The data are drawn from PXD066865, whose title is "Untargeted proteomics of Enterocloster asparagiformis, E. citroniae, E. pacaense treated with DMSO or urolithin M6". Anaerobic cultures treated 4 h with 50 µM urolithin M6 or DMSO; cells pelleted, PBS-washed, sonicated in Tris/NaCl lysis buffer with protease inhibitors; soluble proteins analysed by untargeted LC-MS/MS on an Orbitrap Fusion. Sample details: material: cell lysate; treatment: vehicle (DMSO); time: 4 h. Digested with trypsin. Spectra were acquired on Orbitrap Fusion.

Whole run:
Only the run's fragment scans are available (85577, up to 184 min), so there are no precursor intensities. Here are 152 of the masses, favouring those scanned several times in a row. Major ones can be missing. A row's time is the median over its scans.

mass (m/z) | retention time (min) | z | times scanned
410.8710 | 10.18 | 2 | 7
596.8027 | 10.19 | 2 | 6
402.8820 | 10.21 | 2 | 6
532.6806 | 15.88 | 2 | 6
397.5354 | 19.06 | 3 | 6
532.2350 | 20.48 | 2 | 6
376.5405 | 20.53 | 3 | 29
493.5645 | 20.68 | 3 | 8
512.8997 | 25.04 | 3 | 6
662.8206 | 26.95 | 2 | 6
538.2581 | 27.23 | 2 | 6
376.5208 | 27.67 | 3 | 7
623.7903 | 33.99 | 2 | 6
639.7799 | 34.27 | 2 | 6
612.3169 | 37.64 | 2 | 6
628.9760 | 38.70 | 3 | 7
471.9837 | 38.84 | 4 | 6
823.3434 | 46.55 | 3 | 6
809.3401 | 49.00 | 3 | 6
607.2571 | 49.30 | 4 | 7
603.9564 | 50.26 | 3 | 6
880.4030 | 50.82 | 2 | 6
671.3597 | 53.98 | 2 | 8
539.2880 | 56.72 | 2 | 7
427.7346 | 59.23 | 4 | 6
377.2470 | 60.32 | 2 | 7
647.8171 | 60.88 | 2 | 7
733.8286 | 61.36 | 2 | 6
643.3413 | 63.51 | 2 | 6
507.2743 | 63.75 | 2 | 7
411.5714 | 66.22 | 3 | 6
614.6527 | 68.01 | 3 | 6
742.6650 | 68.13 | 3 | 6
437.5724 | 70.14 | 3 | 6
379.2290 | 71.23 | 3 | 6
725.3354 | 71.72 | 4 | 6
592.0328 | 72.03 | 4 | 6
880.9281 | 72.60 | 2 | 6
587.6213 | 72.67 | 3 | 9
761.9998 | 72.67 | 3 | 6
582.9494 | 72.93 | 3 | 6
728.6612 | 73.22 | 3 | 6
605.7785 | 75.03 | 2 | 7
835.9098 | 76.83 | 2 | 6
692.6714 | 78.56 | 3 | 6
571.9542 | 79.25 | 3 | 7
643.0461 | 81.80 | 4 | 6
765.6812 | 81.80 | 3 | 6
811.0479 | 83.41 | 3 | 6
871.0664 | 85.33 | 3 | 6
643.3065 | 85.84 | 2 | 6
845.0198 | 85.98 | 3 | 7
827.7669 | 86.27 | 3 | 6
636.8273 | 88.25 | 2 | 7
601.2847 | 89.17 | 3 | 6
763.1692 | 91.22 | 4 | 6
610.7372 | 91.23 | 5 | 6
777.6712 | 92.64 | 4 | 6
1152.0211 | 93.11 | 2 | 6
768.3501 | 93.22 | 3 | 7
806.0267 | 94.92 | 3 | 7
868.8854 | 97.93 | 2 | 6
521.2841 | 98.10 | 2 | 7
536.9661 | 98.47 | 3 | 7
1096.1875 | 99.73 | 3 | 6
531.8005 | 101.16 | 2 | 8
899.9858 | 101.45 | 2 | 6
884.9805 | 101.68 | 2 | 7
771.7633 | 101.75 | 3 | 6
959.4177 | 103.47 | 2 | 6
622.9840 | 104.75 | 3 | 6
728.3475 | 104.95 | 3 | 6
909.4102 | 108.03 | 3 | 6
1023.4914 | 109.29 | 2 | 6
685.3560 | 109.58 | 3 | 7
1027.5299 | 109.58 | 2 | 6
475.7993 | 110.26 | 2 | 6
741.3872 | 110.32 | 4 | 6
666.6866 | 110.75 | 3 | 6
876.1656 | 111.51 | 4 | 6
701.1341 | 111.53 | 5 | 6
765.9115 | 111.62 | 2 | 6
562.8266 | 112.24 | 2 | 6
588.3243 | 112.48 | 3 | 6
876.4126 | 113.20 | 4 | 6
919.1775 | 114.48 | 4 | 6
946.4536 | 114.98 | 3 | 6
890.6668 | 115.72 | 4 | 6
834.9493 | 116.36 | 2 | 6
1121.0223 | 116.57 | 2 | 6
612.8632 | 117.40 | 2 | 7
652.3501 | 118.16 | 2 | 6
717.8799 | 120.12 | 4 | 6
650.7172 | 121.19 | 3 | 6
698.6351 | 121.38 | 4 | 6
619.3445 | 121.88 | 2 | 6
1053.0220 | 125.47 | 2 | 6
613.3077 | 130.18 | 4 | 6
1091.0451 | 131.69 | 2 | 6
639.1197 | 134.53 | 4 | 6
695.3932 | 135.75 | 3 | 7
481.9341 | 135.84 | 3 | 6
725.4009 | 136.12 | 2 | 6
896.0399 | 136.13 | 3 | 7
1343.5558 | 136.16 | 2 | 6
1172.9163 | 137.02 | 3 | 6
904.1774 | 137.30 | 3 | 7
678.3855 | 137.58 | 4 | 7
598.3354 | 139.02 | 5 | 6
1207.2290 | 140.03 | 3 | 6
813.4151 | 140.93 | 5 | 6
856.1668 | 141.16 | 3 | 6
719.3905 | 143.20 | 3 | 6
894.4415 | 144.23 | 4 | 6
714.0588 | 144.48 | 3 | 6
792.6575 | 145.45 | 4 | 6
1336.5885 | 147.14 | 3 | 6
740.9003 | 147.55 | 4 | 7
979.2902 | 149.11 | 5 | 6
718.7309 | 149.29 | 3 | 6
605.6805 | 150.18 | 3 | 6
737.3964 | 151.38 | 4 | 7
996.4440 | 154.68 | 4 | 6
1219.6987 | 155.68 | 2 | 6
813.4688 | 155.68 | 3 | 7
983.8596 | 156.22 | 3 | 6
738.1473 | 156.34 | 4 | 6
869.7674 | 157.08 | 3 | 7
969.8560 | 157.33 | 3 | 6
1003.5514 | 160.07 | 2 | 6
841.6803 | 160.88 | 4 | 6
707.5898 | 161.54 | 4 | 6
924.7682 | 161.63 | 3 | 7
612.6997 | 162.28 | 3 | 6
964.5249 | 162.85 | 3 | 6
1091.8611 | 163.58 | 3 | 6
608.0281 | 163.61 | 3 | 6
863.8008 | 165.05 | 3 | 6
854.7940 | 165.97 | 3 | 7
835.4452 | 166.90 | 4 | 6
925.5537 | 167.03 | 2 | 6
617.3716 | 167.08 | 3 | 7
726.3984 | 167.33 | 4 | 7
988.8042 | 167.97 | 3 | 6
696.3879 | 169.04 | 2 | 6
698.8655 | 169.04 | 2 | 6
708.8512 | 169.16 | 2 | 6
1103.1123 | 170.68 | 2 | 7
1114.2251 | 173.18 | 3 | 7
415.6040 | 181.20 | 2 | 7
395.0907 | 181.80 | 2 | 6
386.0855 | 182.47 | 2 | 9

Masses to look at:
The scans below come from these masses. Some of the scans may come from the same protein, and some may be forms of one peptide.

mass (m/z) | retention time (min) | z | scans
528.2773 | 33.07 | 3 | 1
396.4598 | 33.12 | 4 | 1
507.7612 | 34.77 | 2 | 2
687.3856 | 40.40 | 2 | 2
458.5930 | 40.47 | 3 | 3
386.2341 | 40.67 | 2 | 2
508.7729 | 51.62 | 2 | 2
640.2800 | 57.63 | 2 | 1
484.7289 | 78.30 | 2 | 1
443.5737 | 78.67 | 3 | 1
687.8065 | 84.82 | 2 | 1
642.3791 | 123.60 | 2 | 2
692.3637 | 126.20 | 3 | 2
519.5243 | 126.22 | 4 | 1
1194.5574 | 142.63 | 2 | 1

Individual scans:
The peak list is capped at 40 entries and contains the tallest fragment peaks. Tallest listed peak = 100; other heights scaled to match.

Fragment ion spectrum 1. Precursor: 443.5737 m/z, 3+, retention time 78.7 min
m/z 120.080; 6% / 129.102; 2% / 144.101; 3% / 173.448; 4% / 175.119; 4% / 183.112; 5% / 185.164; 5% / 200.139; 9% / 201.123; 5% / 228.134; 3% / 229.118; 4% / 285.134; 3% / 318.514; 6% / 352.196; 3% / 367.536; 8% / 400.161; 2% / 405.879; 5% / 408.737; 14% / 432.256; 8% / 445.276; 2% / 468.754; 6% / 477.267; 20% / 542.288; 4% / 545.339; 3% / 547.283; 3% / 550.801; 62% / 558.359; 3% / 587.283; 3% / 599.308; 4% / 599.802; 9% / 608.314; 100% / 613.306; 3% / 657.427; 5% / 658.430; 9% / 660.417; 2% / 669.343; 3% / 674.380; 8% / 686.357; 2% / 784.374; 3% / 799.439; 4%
Marked peaks: 175.119 = y1, 432.256 = y4, 547.283 = y5, 352.196 = y6^2+, 408.737 = y7^2+, 477.267 = y8^2+, 318.514 = y8^3+, 550.801 = y9^2+, 367.536 = y9^3+, 608.314 = y10^2+, 405.879 = y10^3+, 229.118 = b2, 686.357 = y6-NH3, 799.439 = y7-NH3, 468.754 = y8-NH3^2+, 542.288 = y9-NH3^2+, 599.308 = y10-H2O^2+, 599.802 = y10-NH3^2+, 201.123 = a2, 285.134 = internal FH, 400.161 = internal DFH, 120.080 = imm. F
Likeliest peptide: IDFHLRDSLGR (99%)

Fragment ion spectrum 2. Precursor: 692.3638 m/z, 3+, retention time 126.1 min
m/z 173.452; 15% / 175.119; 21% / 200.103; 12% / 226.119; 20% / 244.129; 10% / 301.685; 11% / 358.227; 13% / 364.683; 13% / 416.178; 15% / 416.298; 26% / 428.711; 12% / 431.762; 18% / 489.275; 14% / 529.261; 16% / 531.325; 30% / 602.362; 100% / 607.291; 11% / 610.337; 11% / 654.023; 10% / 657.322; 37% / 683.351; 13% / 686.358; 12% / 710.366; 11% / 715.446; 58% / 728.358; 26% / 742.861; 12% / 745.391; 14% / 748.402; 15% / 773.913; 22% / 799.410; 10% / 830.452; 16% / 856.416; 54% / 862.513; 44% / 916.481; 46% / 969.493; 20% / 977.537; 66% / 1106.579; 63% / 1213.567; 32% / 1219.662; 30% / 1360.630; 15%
Marked peaks: 175.119 = y1, 416.298 = y3, 531.325 = y4, 602.362 = y5, 301.685 = y5^2+, 715.446 = y6, 358.227 = y6^2+, 862.513 = y7, 431.762 = y7^2+, 977.537 = y8, 489.275 = y8^2+, 1106.579 = y9, 1219.662 = y10, 610.337 = y10^2+, 773.913 = y14^2+, 830.452 = y15^2+, 916.481 = y17^2+, 654.023 = y18^3+, 244.129 = b2, 416.178 = b4, 529.261 = b5, 657.322 = b7, 728.358 = b8, 364.683 = b8^2+, 856.416 = b9, 428.711 = b9^2+, 969.493 = b10, 1213.567 = b12, 607.291 = b12^2+, 1360.630 = b13, 226.119 = b2-H2O, 686.358 = precursor-H2O^3+, 200.103 = internal AQ
Likeliest peptide: DKGDLGAAQLEDFIADIKR (99%)

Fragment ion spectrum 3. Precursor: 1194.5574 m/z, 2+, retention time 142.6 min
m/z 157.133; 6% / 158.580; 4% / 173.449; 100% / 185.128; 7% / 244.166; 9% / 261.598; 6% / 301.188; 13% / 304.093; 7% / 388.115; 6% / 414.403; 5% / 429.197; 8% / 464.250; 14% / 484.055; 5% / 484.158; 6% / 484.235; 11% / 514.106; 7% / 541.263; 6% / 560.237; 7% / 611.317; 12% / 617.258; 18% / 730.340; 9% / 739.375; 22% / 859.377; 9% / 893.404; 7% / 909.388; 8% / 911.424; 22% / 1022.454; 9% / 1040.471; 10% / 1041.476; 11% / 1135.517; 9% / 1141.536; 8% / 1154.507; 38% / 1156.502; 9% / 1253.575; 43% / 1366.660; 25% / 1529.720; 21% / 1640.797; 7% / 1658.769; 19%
Marked peaks: 244.166 = y2, 301.188 = y3, 464.250 = y4, 611.317 = y5, 739.375 = y7, 911.424 = y9, 1040.471 = y10, 1154.507 = y11, 1253.575 = y12, 1366.660 = y13, 1529.720 = y14, 1658.769 = y15, 185.128 = b2, 429.197 = b4, 560.237 = b5, 617.258 = b6, 730.340 = b7, 859.377 = b8, 1022.454 = b9, 157.133 = a2, 304.093 = internal DMG, 1041.476 = y10 13C
Likeliest peptide: ALEDMGLEYIVNEGDGAFYGPK (99%)

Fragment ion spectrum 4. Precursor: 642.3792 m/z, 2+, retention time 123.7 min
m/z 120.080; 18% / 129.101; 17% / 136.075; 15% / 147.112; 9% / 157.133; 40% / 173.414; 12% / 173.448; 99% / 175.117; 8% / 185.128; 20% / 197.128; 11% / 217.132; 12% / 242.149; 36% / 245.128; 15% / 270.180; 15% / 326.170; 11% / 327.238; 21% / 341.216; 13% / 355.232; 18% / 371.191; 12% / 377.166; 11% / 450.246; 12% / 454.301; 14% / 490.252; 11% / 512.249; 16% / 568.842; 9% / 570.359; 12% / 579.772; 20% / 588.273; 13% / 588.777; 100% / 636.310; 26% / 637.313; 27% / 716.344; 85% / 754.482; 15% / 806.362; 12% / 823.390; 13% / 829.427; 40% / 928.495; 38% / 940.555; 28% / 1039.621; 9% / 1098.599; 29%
Marked peaks: 147.112 = y1, 570.359 = y5, 754.482 = y7, 940.555 = y8, 1039.621 = y9, 568.842 = y10^2+, 245.128 = b2, 129.101 = y1-H2O, 217.132 = a2, 120.080 = imm. F
Likeliest peptide: FPVWLAPVQVK (90%)

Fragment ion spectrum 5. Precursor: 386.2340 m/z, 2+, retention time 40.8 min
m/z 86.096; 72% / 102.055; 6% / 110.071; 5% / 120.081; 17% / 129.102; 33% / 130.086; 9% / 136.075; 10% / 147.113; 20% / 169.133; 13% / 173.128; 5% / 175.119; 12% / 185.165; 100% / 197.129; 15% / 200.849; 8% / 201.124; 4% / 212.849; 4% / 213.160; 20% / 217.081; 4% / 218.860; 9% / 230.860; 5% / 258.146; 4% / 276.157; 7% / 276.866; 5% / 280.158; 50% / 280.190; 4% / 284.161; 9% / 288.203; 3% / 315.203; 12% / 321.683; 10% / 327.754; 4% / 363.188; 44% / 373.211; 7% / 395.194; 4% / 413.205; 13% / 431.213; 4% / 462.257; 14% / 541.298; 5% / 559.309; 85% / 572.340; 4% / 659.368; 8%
Marked peaks: 147.113 = y1, 276.157 = y2, 363.188 = y3, 462.257 = y4, 559.309 = y5, 280.158 = y5^2+, 213.160 = b2, 129.102 = y1-H2O, 130.086 = y1-NH3, 258.146 = y2-H2O, 541.298 = y5-H2O, 185.165 = a2, 169.133 = internal PV-CO, 197.129 = internal PV, 217.081 = internal SE, 284.161 = internal PVS, 413.205 = internal PVSE, 86.096 = imm. L/I, 102.055 = imm. E
Likeliest peptide: VIPVSEK (98%)

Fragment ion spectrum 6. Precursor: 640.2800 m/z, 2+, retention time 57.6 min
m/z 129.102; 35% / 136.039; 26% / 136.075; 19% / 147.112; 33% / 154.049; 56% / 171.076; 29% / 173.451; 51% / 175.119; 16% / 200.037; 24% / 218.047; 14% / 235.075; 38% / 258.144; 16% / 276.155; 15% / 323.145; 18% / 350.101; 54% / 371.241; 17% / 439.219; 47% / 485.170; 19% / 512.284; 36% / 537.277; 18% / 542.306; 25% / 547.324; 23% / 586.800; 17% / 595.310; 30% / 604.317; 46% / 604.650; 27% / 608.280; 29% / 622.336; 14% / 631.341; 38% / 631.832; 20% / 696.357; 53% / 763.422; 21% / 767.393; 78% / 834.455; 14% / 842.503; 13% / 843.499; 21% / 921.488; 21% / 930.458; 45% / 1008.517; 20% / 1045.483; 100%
Marked peaks: 147.112 = y1, 276.155 = y2, 439.219 = y3, 595.310 = y5, 696.357 = y6, 767.393 = y7, 930.458 = y8, 1045.483 = y9, 235.075 = b2, 350.101 = b3, 129.102 = y1-H2O, 258.144 = y2-H2O, 171.076 = b2-CH4SO, 608.280 = precursor-CH4SO^2+, 136.075 = imm. Y
Likeliest peptide: SM[Oxidation]DYATGVYEK (99%)

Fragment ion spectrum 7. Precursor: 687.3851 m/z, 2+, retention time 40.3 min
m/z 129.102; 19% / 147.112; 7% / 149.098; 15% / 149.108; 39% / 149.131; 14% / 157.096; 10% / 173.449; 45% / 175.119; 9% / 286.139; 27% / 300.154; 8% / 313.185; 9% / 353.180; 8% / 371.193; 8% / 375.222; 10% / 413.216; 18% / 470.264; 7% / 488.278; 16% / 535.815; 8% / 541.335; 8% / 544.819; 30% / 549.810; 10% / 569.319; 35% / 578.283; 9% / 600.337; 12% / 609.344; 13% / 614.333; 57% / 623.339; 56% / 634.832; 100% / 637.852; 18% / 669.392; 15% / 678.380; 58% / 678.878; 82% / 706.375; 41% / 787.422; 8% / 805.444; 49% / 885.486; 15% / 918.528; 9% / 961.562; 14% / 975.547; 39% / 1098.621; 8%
Marked peaks: 147.112 = y1, 413.216 = y3, 706.375 = y5, 918.528 = y7, 975.547 = y8, 488.278 = y8^2+, 544.819 = y9^2+, 609.344 = y10^2+, 637.852 = y11^2+, 157.096 = b2, 286.139 = b3, 569.319 = b6, 805.444 = b8, 961.562 = b9, 1098.621 = b10, 549.810 = b10^2+, 614.333 = b11^2+, 787.422 = y6-H2O, 535.815 = y9-H2O^2+, 600.337 = y10-H2O^2+, 129.102 = a2, 541.335 = a6, 678.380 = precursor-H2O^2+, 678.878 = precursor-NH3^2+, 300.154 = internal GEL
Likeliest peptide: VGELGLVHRHEK (99%)

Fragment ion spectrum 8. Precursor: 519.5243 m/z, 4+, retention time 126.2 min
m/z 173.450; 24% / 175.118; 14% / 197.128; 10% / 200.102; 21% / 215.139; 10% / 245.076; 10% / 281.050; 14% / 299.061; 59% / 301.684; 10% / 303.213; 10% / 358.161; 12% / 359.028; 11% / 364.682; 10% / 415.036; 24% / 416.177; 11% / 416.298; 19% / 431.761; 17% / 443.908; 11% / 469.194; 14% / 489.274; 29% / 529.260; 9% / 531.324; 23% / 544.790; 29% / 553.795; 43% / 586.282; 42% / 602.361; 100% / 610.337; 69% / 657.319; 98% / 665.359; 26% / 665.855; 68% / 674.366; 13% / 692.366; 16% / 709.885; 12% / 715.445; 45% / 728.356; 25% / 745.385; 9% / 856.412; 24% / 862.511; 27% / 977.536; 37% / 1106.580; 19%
The same neutral mass as scan 2, at another charge and at about the same time. The peaks in common include that scan's y5^2+, y6, y7, y7^2+, y8, y8^2+, y9 and y10^2+.
Marked peaks: 175.118 = y1, 303.213 = y2, 416.298 = y3, 531.324 = y4, 602.361 = y5, 301.684 = y5^2+, 715.445 = y6, 862.511 = y7, 431.761 = y7^2+, 977.536 = y8, 489.274 = y8^2+, 1106.580 = y9, 553.795 = y9^2+, 610.337 = y10^2+, 674.366 = y11^2+, 709.885 = y12^2+, 416.177 = b4, 529.260 = b5, 586.282 = b6, 657.319 = b7, 728.356 = b8, 364.682 = b8^2+, 856.412 = b9, 544.790 = y9-H2O^2+, 665.359 = y11-H2O^2+, 665.855 = y11-NH3^2+, 692.366 = precursor^3+, 200.102 = internal AQ, 245.076 = internal ED, 358.161 = internal LED
Likeliest peptide: DKGDLGAAQLEDFIADIKR (99%)

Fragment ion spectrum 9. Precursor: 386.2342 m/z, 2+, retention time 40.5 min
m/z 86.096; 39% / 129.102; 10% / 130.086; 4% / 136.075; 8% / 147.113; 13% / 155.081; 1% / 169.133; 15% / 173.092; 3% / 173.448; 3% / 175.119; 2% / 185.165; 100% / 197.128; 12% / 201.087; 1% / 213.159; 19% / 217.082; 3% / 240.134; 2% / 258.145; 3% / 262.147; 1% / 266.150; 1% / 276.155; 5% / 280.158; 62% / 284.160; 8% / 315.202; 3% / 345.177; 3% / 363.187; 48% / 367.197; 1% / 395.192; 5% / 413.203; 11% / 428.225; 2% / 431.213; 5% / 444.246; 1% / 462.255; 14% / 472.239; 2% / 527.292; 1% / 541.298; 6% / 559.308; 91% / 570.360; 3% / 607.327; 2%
The same precursor as scan 5 and at about the same time. Shared peaks include scan 5's b2, y1, y2, y3, y4, y5 and y5^2+.
Marked peaks: 147.113 = y1, 276.155 = y2, 363.187 = y3, 462.255 = y4, 559.308 = y5, 280.158 = y5^2+, 213.159 = b2, 129.102 = y1-H2O, 130.086 = y1-NH3, 258.145 = y2-H2O, 345.177 = y3-H2O, 444.246 = y4-H2O, 541.298 = y5-H2O, 185.165 = a2, 169.133 = internal PV-CO, 197.128 = internal PV, 217.082 = internal SE, 266.150 = internal PVS-H2O, 284.160 = internal PVS, 413.203 = internal PVSE, 86.096 = imm. L/I
Likeliest peptide: VIPVSEK (99%)

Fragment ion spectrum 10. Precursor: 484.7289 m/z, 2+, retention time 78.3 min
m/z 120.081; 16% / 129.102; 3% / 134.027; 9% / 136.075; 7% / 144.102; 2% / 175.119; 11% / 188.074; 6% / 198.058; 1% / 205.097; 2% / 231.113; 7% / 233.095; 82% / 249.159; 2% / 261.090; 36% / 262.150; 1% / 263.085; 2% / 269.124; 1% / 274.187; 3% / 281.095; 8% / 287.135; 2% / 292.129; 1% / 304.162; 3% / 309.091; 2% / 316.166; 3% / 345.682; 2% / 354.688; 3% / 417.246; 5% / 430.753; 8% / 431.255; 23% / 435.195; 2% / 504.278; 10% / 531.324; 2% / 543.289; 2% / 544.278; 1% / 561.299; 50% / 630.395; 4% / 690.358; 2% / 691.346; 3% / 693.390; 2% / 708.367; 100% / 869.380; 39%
Marked peaks: 175.119 = y1, 304.162 = y2, 417.246 = y3, 504.278 = y4, 561.299 = y5, 708.367 = y6, 354.688 = y6^2+, 869.380 = y7, 435.195 = y7^2+, 261.090 = b2, 287.135 = y2-NH3, 543.289 = y5-H2O, 544.278 = y5-NH3, 690.358 = y6-H2O, 691.346 = y6-NH3, 345.682 = y6-H2O^2+, 233.095 = a2, 205.097 = internal FG, 281.095 = internal C[+58.0055]F-CO, 292.129 = internal FGS, 309.091 = internal C[+58.0055]F, 120.081 = imm. F
Likeliest peptide: VC[+58.0055]FGSIER (90%)

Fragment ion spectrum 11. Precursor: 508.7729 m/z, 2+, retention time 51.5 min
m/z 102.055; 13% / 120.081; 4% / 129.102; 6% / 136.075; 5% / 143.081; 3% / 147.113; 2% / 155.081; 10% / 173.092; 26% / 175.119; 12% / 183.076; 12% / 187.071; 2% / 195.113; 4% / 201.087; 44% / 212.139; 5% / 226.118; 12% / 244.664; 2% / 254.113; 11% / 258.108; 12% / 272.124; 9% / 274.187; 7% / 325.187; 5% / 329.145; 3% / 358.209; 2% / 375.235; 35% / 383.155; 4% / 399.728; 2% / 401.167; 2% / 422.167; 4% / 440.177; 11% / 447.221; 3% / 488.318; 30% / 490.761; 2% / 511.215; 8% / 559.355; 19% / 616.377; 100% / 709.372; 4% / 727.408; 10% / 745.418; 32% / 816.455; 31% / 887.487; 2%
Marked peaks: 175.119 = y1, 274.187 = y2, 375.235 = y3, 488.318 = y4, 559.355 = y5, 616.377 = y6, 745.418 = y7, 816.455 = y8, 887.487 = y9, 201.087 = b2, 272.124 = b3, 401.167 = b4, 358.209 = y3-NH3, 727.408 = y7-H2O, 399.728 = y8-H2O^2+, 183.076 = b2-H2O, 254.113 = b3-H2O, 383.155 = b4-H2O, 440.177 = b5-H2O, 511.215 = b6-H2O, 102.055 = a1, 173.092 = a2, 143.081 = internal AA, 187.071 = internal EG, 258.108 = internal AEG, 329.145 = internal AAEG
Likeliest peptide: EAAEGAITVR (99%)

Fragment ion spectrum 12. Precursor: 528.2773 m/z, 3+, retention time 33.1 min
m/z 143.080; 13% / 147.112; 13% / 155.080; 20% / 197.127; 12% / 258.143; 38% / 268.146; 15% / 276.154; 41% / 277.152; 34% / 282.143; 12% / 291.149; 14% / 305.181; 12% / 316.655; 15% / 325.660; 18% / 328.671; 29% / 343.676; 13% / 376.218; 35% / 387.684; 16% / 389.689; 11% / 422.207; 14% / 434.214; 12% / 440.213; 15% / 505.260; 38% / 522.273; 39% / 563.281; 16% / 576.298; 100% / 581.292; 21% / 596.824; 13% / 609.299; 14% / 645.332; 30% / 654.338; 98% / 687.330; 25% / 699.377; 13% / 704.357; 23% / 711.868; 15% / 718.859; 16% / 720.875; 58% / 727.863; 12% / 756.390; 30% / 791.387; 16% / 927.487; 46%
Marked peaks: 147.112 = y1, 276.154 = y2, 328.671 = y5^2+, 720.875 = y12^2+, 756.390 = y13^2+, 143.080 = b2, 699.377 = b7, 927.487 = b9, 596.824 = b11^2+, 654.338 = b12^2+, 718.859 = b13^2+, 258.143 = y2-H2O, 434.214 = y7-NH3^2+, 711.868 = y12-H2O^2+, 645.332 = b12-H2O^2+, 522.273 = precursor-H2O^3+
Likeliest peptide: AAGIRTELDHKDEK (99%)

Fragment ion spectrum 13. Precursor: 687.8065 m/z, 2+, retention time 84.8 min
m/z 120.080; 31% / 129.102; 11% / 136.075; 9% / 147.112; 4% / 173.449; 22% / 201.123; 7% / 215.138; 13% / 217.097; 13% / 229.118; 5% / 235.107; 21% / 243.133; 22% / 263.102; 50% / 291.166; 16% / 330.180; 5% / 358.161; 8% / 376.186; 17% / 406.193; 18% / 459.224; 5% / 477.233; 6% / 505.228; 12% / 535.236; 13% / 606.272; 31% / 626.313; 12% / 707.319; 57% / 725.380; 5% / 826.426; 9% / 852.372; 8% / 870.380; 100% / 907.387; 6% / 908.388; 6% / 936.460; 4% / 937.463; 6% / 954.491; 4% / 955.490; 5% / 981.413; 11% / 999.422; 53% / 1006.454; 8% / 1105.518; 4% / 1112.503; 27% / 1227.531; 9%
Marked peaks: 147.112 = y1, 291.166 = y3, 406.193 = y4, 535.236 = y5, 606.272 = y6, 707.319 = y7, 870.380 = y8, 999.422 = y9, 1112.503 = y10, 1227.531 = y11, 263.102 = b2, 376.186 = b3, 505.228 = b4, 129.102 = y1-H2O, 852.372 = y8-H2O, 981.413 = y9-H2O, 235.107 = a2, 477.233 = a4, 201.123 = internal DL-CO, 215.138 = internal LE-CO, 229.118 = internal DL, 243.133 = internal LE, 358.161 = internal DLE, 120.080 = imm. F, 136.075 = imm. Y
Likeliest peptide: FDLEYTAEDGSK (99%)
Apparently also in the isolation window: AGSDERYQVVQTVTGGYTK [z=3] - 626.313 = y6, 725.380 = y7, 826.426 = y8, 907.387 = b8, 954.491 = y9, 1006.454 = b9, 1105.518 = b10

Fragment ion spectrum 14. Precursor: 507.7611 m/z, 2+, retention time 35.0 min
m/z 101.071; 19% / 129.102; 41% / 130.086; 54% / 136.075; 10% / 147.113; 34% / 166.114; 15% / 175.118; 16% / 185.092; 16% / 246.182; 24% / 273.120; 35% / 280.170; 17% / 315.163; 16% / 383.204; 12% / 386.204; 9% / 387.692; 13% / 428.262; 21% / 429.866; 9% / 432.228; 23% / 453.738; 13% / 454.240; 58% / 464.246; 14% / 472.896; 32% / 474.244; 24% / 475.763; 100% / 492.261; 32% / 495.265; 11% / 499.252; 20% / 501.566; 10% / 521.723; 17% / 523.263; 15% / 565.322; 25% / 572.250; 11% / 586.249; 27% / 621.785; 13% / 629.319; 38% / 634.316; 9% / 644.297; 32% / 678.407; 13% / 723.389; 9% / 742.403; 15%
Marked peaks: 175.118 = y1, 492.261 = y4, 629.319 = y5, 315.163 = y5^2+, 742.403 = y6, 464.246 = y8^2+, 273.120 = b3, 386.204 = b4, 523.263 = b5, 428.262 = y4-CH4SO, 565.322 = y5-CH4SO, 678.407 = y6-CH4SO, 495.265 = a5, 475.763 = precursor-CH4SO^2+, 499.252 = precursor-NH3^2+, 101.071 = imm. Q
Likeliest peptide: SGQLHGLM[Oxidation]R (99%)

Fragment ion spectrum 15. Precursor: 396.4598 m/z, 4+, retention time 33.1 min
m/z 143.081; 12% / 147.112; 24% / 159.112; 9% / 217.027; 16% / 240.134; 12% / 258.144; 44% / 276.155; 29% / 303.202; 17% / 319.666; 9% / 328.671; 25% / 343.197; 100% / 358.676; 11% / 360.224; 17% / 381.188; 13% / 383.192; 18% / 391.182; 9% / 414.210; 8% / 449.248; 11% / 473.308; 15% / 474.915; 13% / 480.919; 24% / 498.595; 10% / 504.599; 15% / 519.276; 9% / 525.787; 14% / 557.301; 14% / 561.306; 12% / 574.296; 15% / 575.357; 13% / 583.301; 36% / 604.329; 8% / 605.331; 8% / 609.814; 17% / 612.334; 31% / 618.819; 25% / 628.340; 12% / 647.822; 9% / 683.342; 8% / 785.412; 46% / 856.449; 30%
Same neutral mass as scan 12, at another charge and at about the same time. The peaks in common include scan 12's b2, y1, y2 and y5^2+.
Marked peaks: 147.112 = y1, 276.155 = y2, 391.182 = y3, 519.276 = y4, 328.671 = y5^2+, 480.919 = y12^3+, 504.599 = y13^3+, 143.081 = b2, 258.144 = y2-H2O, 319.666 = y5-H2O^2+, 381.188 = internal DHK
Likeliest peptide: AAGIRTELDHKDEK (99%)

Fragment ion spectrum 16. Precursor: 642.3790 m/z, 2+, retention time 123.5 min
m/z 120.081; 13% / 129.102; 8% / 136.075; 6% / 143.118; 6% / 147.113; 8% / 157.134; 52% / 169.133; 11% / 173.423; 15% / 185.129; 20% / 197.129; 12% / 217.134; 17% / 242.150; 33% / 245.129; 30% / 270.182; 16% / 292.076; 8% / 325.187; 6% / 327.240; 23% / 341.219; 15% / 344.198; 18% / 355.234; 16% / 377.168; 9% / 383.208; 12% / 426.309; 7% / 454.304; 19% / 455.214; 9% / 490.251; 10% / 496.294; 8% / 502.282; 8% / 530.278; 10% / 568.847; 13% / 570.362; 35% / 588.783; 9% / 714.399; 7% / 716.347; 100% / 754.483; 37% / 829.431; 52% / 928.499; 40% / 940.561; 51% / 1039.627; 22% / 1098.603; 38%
The same precursor as scan 4 and at about the same time. Shared peaks include that scan's b2, y1, y5, y7, y8, y9 and y10^2+.
Marked peaks: 147.113 = y1, 570.362 = y5, 754.483 = y7, 940.561 = y8, 1039.627 = y9, 568.847 = y10^2+, 245.129 = b2, 344.198 = b3, 530.278 = b4, 714.399 = b6, 129.102 = y1-H2O, 217.134 = a2, 502.282 = a4, 325.187 = internal PVQ, 383.208 = internal PVW, 496.294 = internal PVWL, 120.081 = imm. F
Likeliest peptide: FPVWLAPVQVK (99%)

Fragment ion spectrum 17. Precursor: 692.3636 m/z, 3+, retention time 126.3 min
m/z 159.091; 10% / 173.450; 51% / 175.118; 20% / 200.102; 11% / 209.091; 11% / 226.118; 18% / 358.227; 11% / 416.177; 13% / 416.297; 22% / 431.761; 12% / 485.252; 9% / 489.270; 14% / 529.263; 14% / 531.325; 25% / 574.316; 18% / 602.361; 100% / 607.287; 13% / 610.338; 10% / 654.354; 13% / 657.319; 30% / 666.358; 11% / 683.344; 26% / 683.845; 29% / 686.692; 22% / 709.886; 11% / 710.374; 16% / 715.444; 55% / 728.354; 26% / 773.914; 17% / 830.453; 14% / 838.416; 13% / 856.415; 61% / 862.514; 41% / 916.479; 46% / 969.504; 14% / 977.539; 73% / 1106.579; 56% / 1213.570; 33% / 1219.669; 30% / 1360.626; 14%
Same precursor as scan 2 and at about the same time. The peaks in common include scan 2's y8, y8^2+, y9, y10, y10^2+, y14^2+, y15^2+ and y17^2+.
Marked peaks: 175.118 = y1, 416.297 = y3, 531.325 = y4, 602.361 = y5, 715.444 = y6, 358.227 = y6^2+, 862.514 = y7, 431.761 = y7^2+, 977.539 = y8, 489.270 = y8^2+, 1106.579 = y9, 1219.669 = y10, 610.338 = y10^2+, 709.886 = y12^2+, 773.914 = y14^2+, 830.453 = y15^2+, 916.479 = y17^2+, 416.177 = b4, 529.263 = b5, 657.319 = b7, 728.354 = b8, 856.415 = b9, 969.504 = b10, 485.252 = b10^2+, 1213.570 = b12, 607.287 = b12^2+, 1360.626 = b13, 226.118 = b2-H2O, 686.692 = precursor-NH3^3+, 200.102 = internal AQ
Likeliest peptide: DKGDLGAAQLEDFIADIKR (99%)

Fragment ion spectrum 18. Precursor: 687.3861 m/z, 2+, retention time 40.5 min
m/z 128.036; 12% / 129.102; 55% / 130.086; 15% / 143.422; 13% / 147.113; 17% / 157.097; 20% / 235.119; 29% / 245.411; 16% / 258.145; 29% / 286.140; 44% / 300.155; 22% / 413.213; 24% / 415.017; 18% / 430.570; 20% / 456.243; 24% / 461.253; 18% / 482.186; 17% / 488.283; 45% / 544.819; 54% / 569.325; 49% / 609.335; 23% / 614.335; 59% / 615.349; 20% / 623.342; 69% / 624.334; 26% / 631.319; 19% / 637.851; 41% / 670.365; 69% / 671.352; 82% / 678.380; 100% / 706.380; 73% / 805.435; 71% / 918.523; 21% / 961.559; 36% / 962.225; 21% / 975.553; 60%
The same precursor as scan 7 and at about the same time. Shared peaks include that scan's y3, y5, y7, y8, y8^2+, y9^2+, y10^2+ and y11^2+.
Marked peaks: 147.113 = y1, 413.213 = y3, 706.380 = y5, 805.435 = y6, 918.523 = y7, 975.553 = y8, 488.283 = y8^2+, 544.819 = y9^2+, 609.335 = y10^2+, 637.851 = y11^2+, 157.097 = b2, 286.140 = b3, 456.243 = b5, 569.325 = b6, 961.559 = b9, 614.335 = b11^2+, 130.086 = y1-NH3, 129.102 = a2, 258.145 = a3, 678.380 = precursor-H2O^2+, 300.155 = internal GEL
Likeliest peptide: VGELGLVHRHEK (99%)

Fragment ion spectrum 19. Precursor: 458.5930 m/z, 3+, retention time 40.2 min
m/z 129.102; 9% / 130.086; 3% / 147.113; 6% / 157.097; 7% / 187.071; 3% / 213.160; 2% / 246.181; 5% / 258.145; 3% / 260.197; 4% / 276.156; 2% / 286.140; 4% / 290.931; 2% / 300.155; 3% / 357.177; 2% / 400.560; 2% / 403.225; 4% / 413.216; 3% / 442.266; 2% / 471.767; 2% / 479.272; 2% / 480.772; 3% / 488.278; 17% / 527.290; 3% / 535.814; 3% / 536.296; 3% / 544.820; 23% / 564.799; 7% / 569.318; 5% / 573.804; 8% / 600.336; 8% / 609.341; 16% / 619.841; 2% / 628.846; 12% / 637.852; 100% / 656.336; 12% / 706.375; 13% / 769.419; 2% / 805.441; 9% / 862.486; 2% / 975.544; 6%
The same neutral mass as scan 18, in a different charge state and at about the same time. Shared peaks include scan 18's y1, y3, y5, y8, y8^2+, y9^2+, y10^2+ and y11^2+.
Marked peaks: 147.113 = y1, 276.156 = y2, 413.216 = y3, 569.318 = y4, 706.375 = y5, 975.544 = y8, 488.278 = y8^2+, 544.820 = y9^2+, 609.341 = y10^2+, 637.852 = y11^2+, 157.097 = b2, 286.140 = b3, 130.086 = y1-NH3, 479.272 = y8-H2O^2+, 535.814 = y9-H2O^2+, 600.336 = y10-H2O^2+, 628.846 = y11-H2O^2+, 129.102 = a2, 258.145 = a3, 187.071 = internal GE, 213.160 = internal LV, 300.155 = internal GEL, 357.177 = internal GELG
Likeliest peptide: VGELGLVHRHEK (99%)

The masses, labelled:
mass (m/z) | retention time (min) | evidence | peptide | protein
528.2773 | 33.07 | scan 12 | AAGIRTELDHKDEK | thrS
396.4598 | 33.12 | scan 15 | AAGIRTELDHKDEK | thrS
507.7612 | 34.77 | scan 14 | SGQLHGLM[Oxidation]R | thrS
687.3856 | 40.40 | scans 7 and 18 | VGELGLVHRHEK | thrS
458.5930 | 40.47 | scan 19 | VGELGLVHRHEK | thrS
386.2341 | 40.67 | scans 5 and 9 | VIPVSEK | thrS
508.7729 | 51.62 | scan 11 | EAAEGAITVR | thrS
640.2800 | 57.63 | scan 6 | SM[Oxidation]DYATGVYEK | thrS
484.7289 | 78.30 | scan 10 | VC[+58.0055]FGSIER | thrS
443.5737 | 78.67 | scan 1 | IDFHLRDSLGR | thrS
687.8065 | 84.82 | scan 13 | FDLEYTAEDGSK | thrS
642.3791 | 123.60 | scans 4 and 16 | FPVWLAPVQVK | thrS
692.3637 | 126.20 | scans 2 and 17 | DKGDLGAAQLEDFIADIKR | thrS
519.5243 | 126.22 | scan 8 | DKGDLGAAQLEDFIADIKR | thrS
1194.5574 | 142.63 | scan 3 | ALEDMGLEYIVNEGDGAFYGPK | thrS

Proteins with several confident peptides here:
- Scans 1, 2, 3, 4, 5, 6, 7, 8, 9, 10, 11, 12, 13, 14, 15, 16, 17, 18 and 19: 12 peptides of Threonine--tRNA ligase (thrS, A0AA41FJ09, Enterocloster citroniae). These scans cover residues 303-323, 391-423, 440-451, 460-467, 480-508, 511-524, 547-556 and 559-577 of its 584 residues.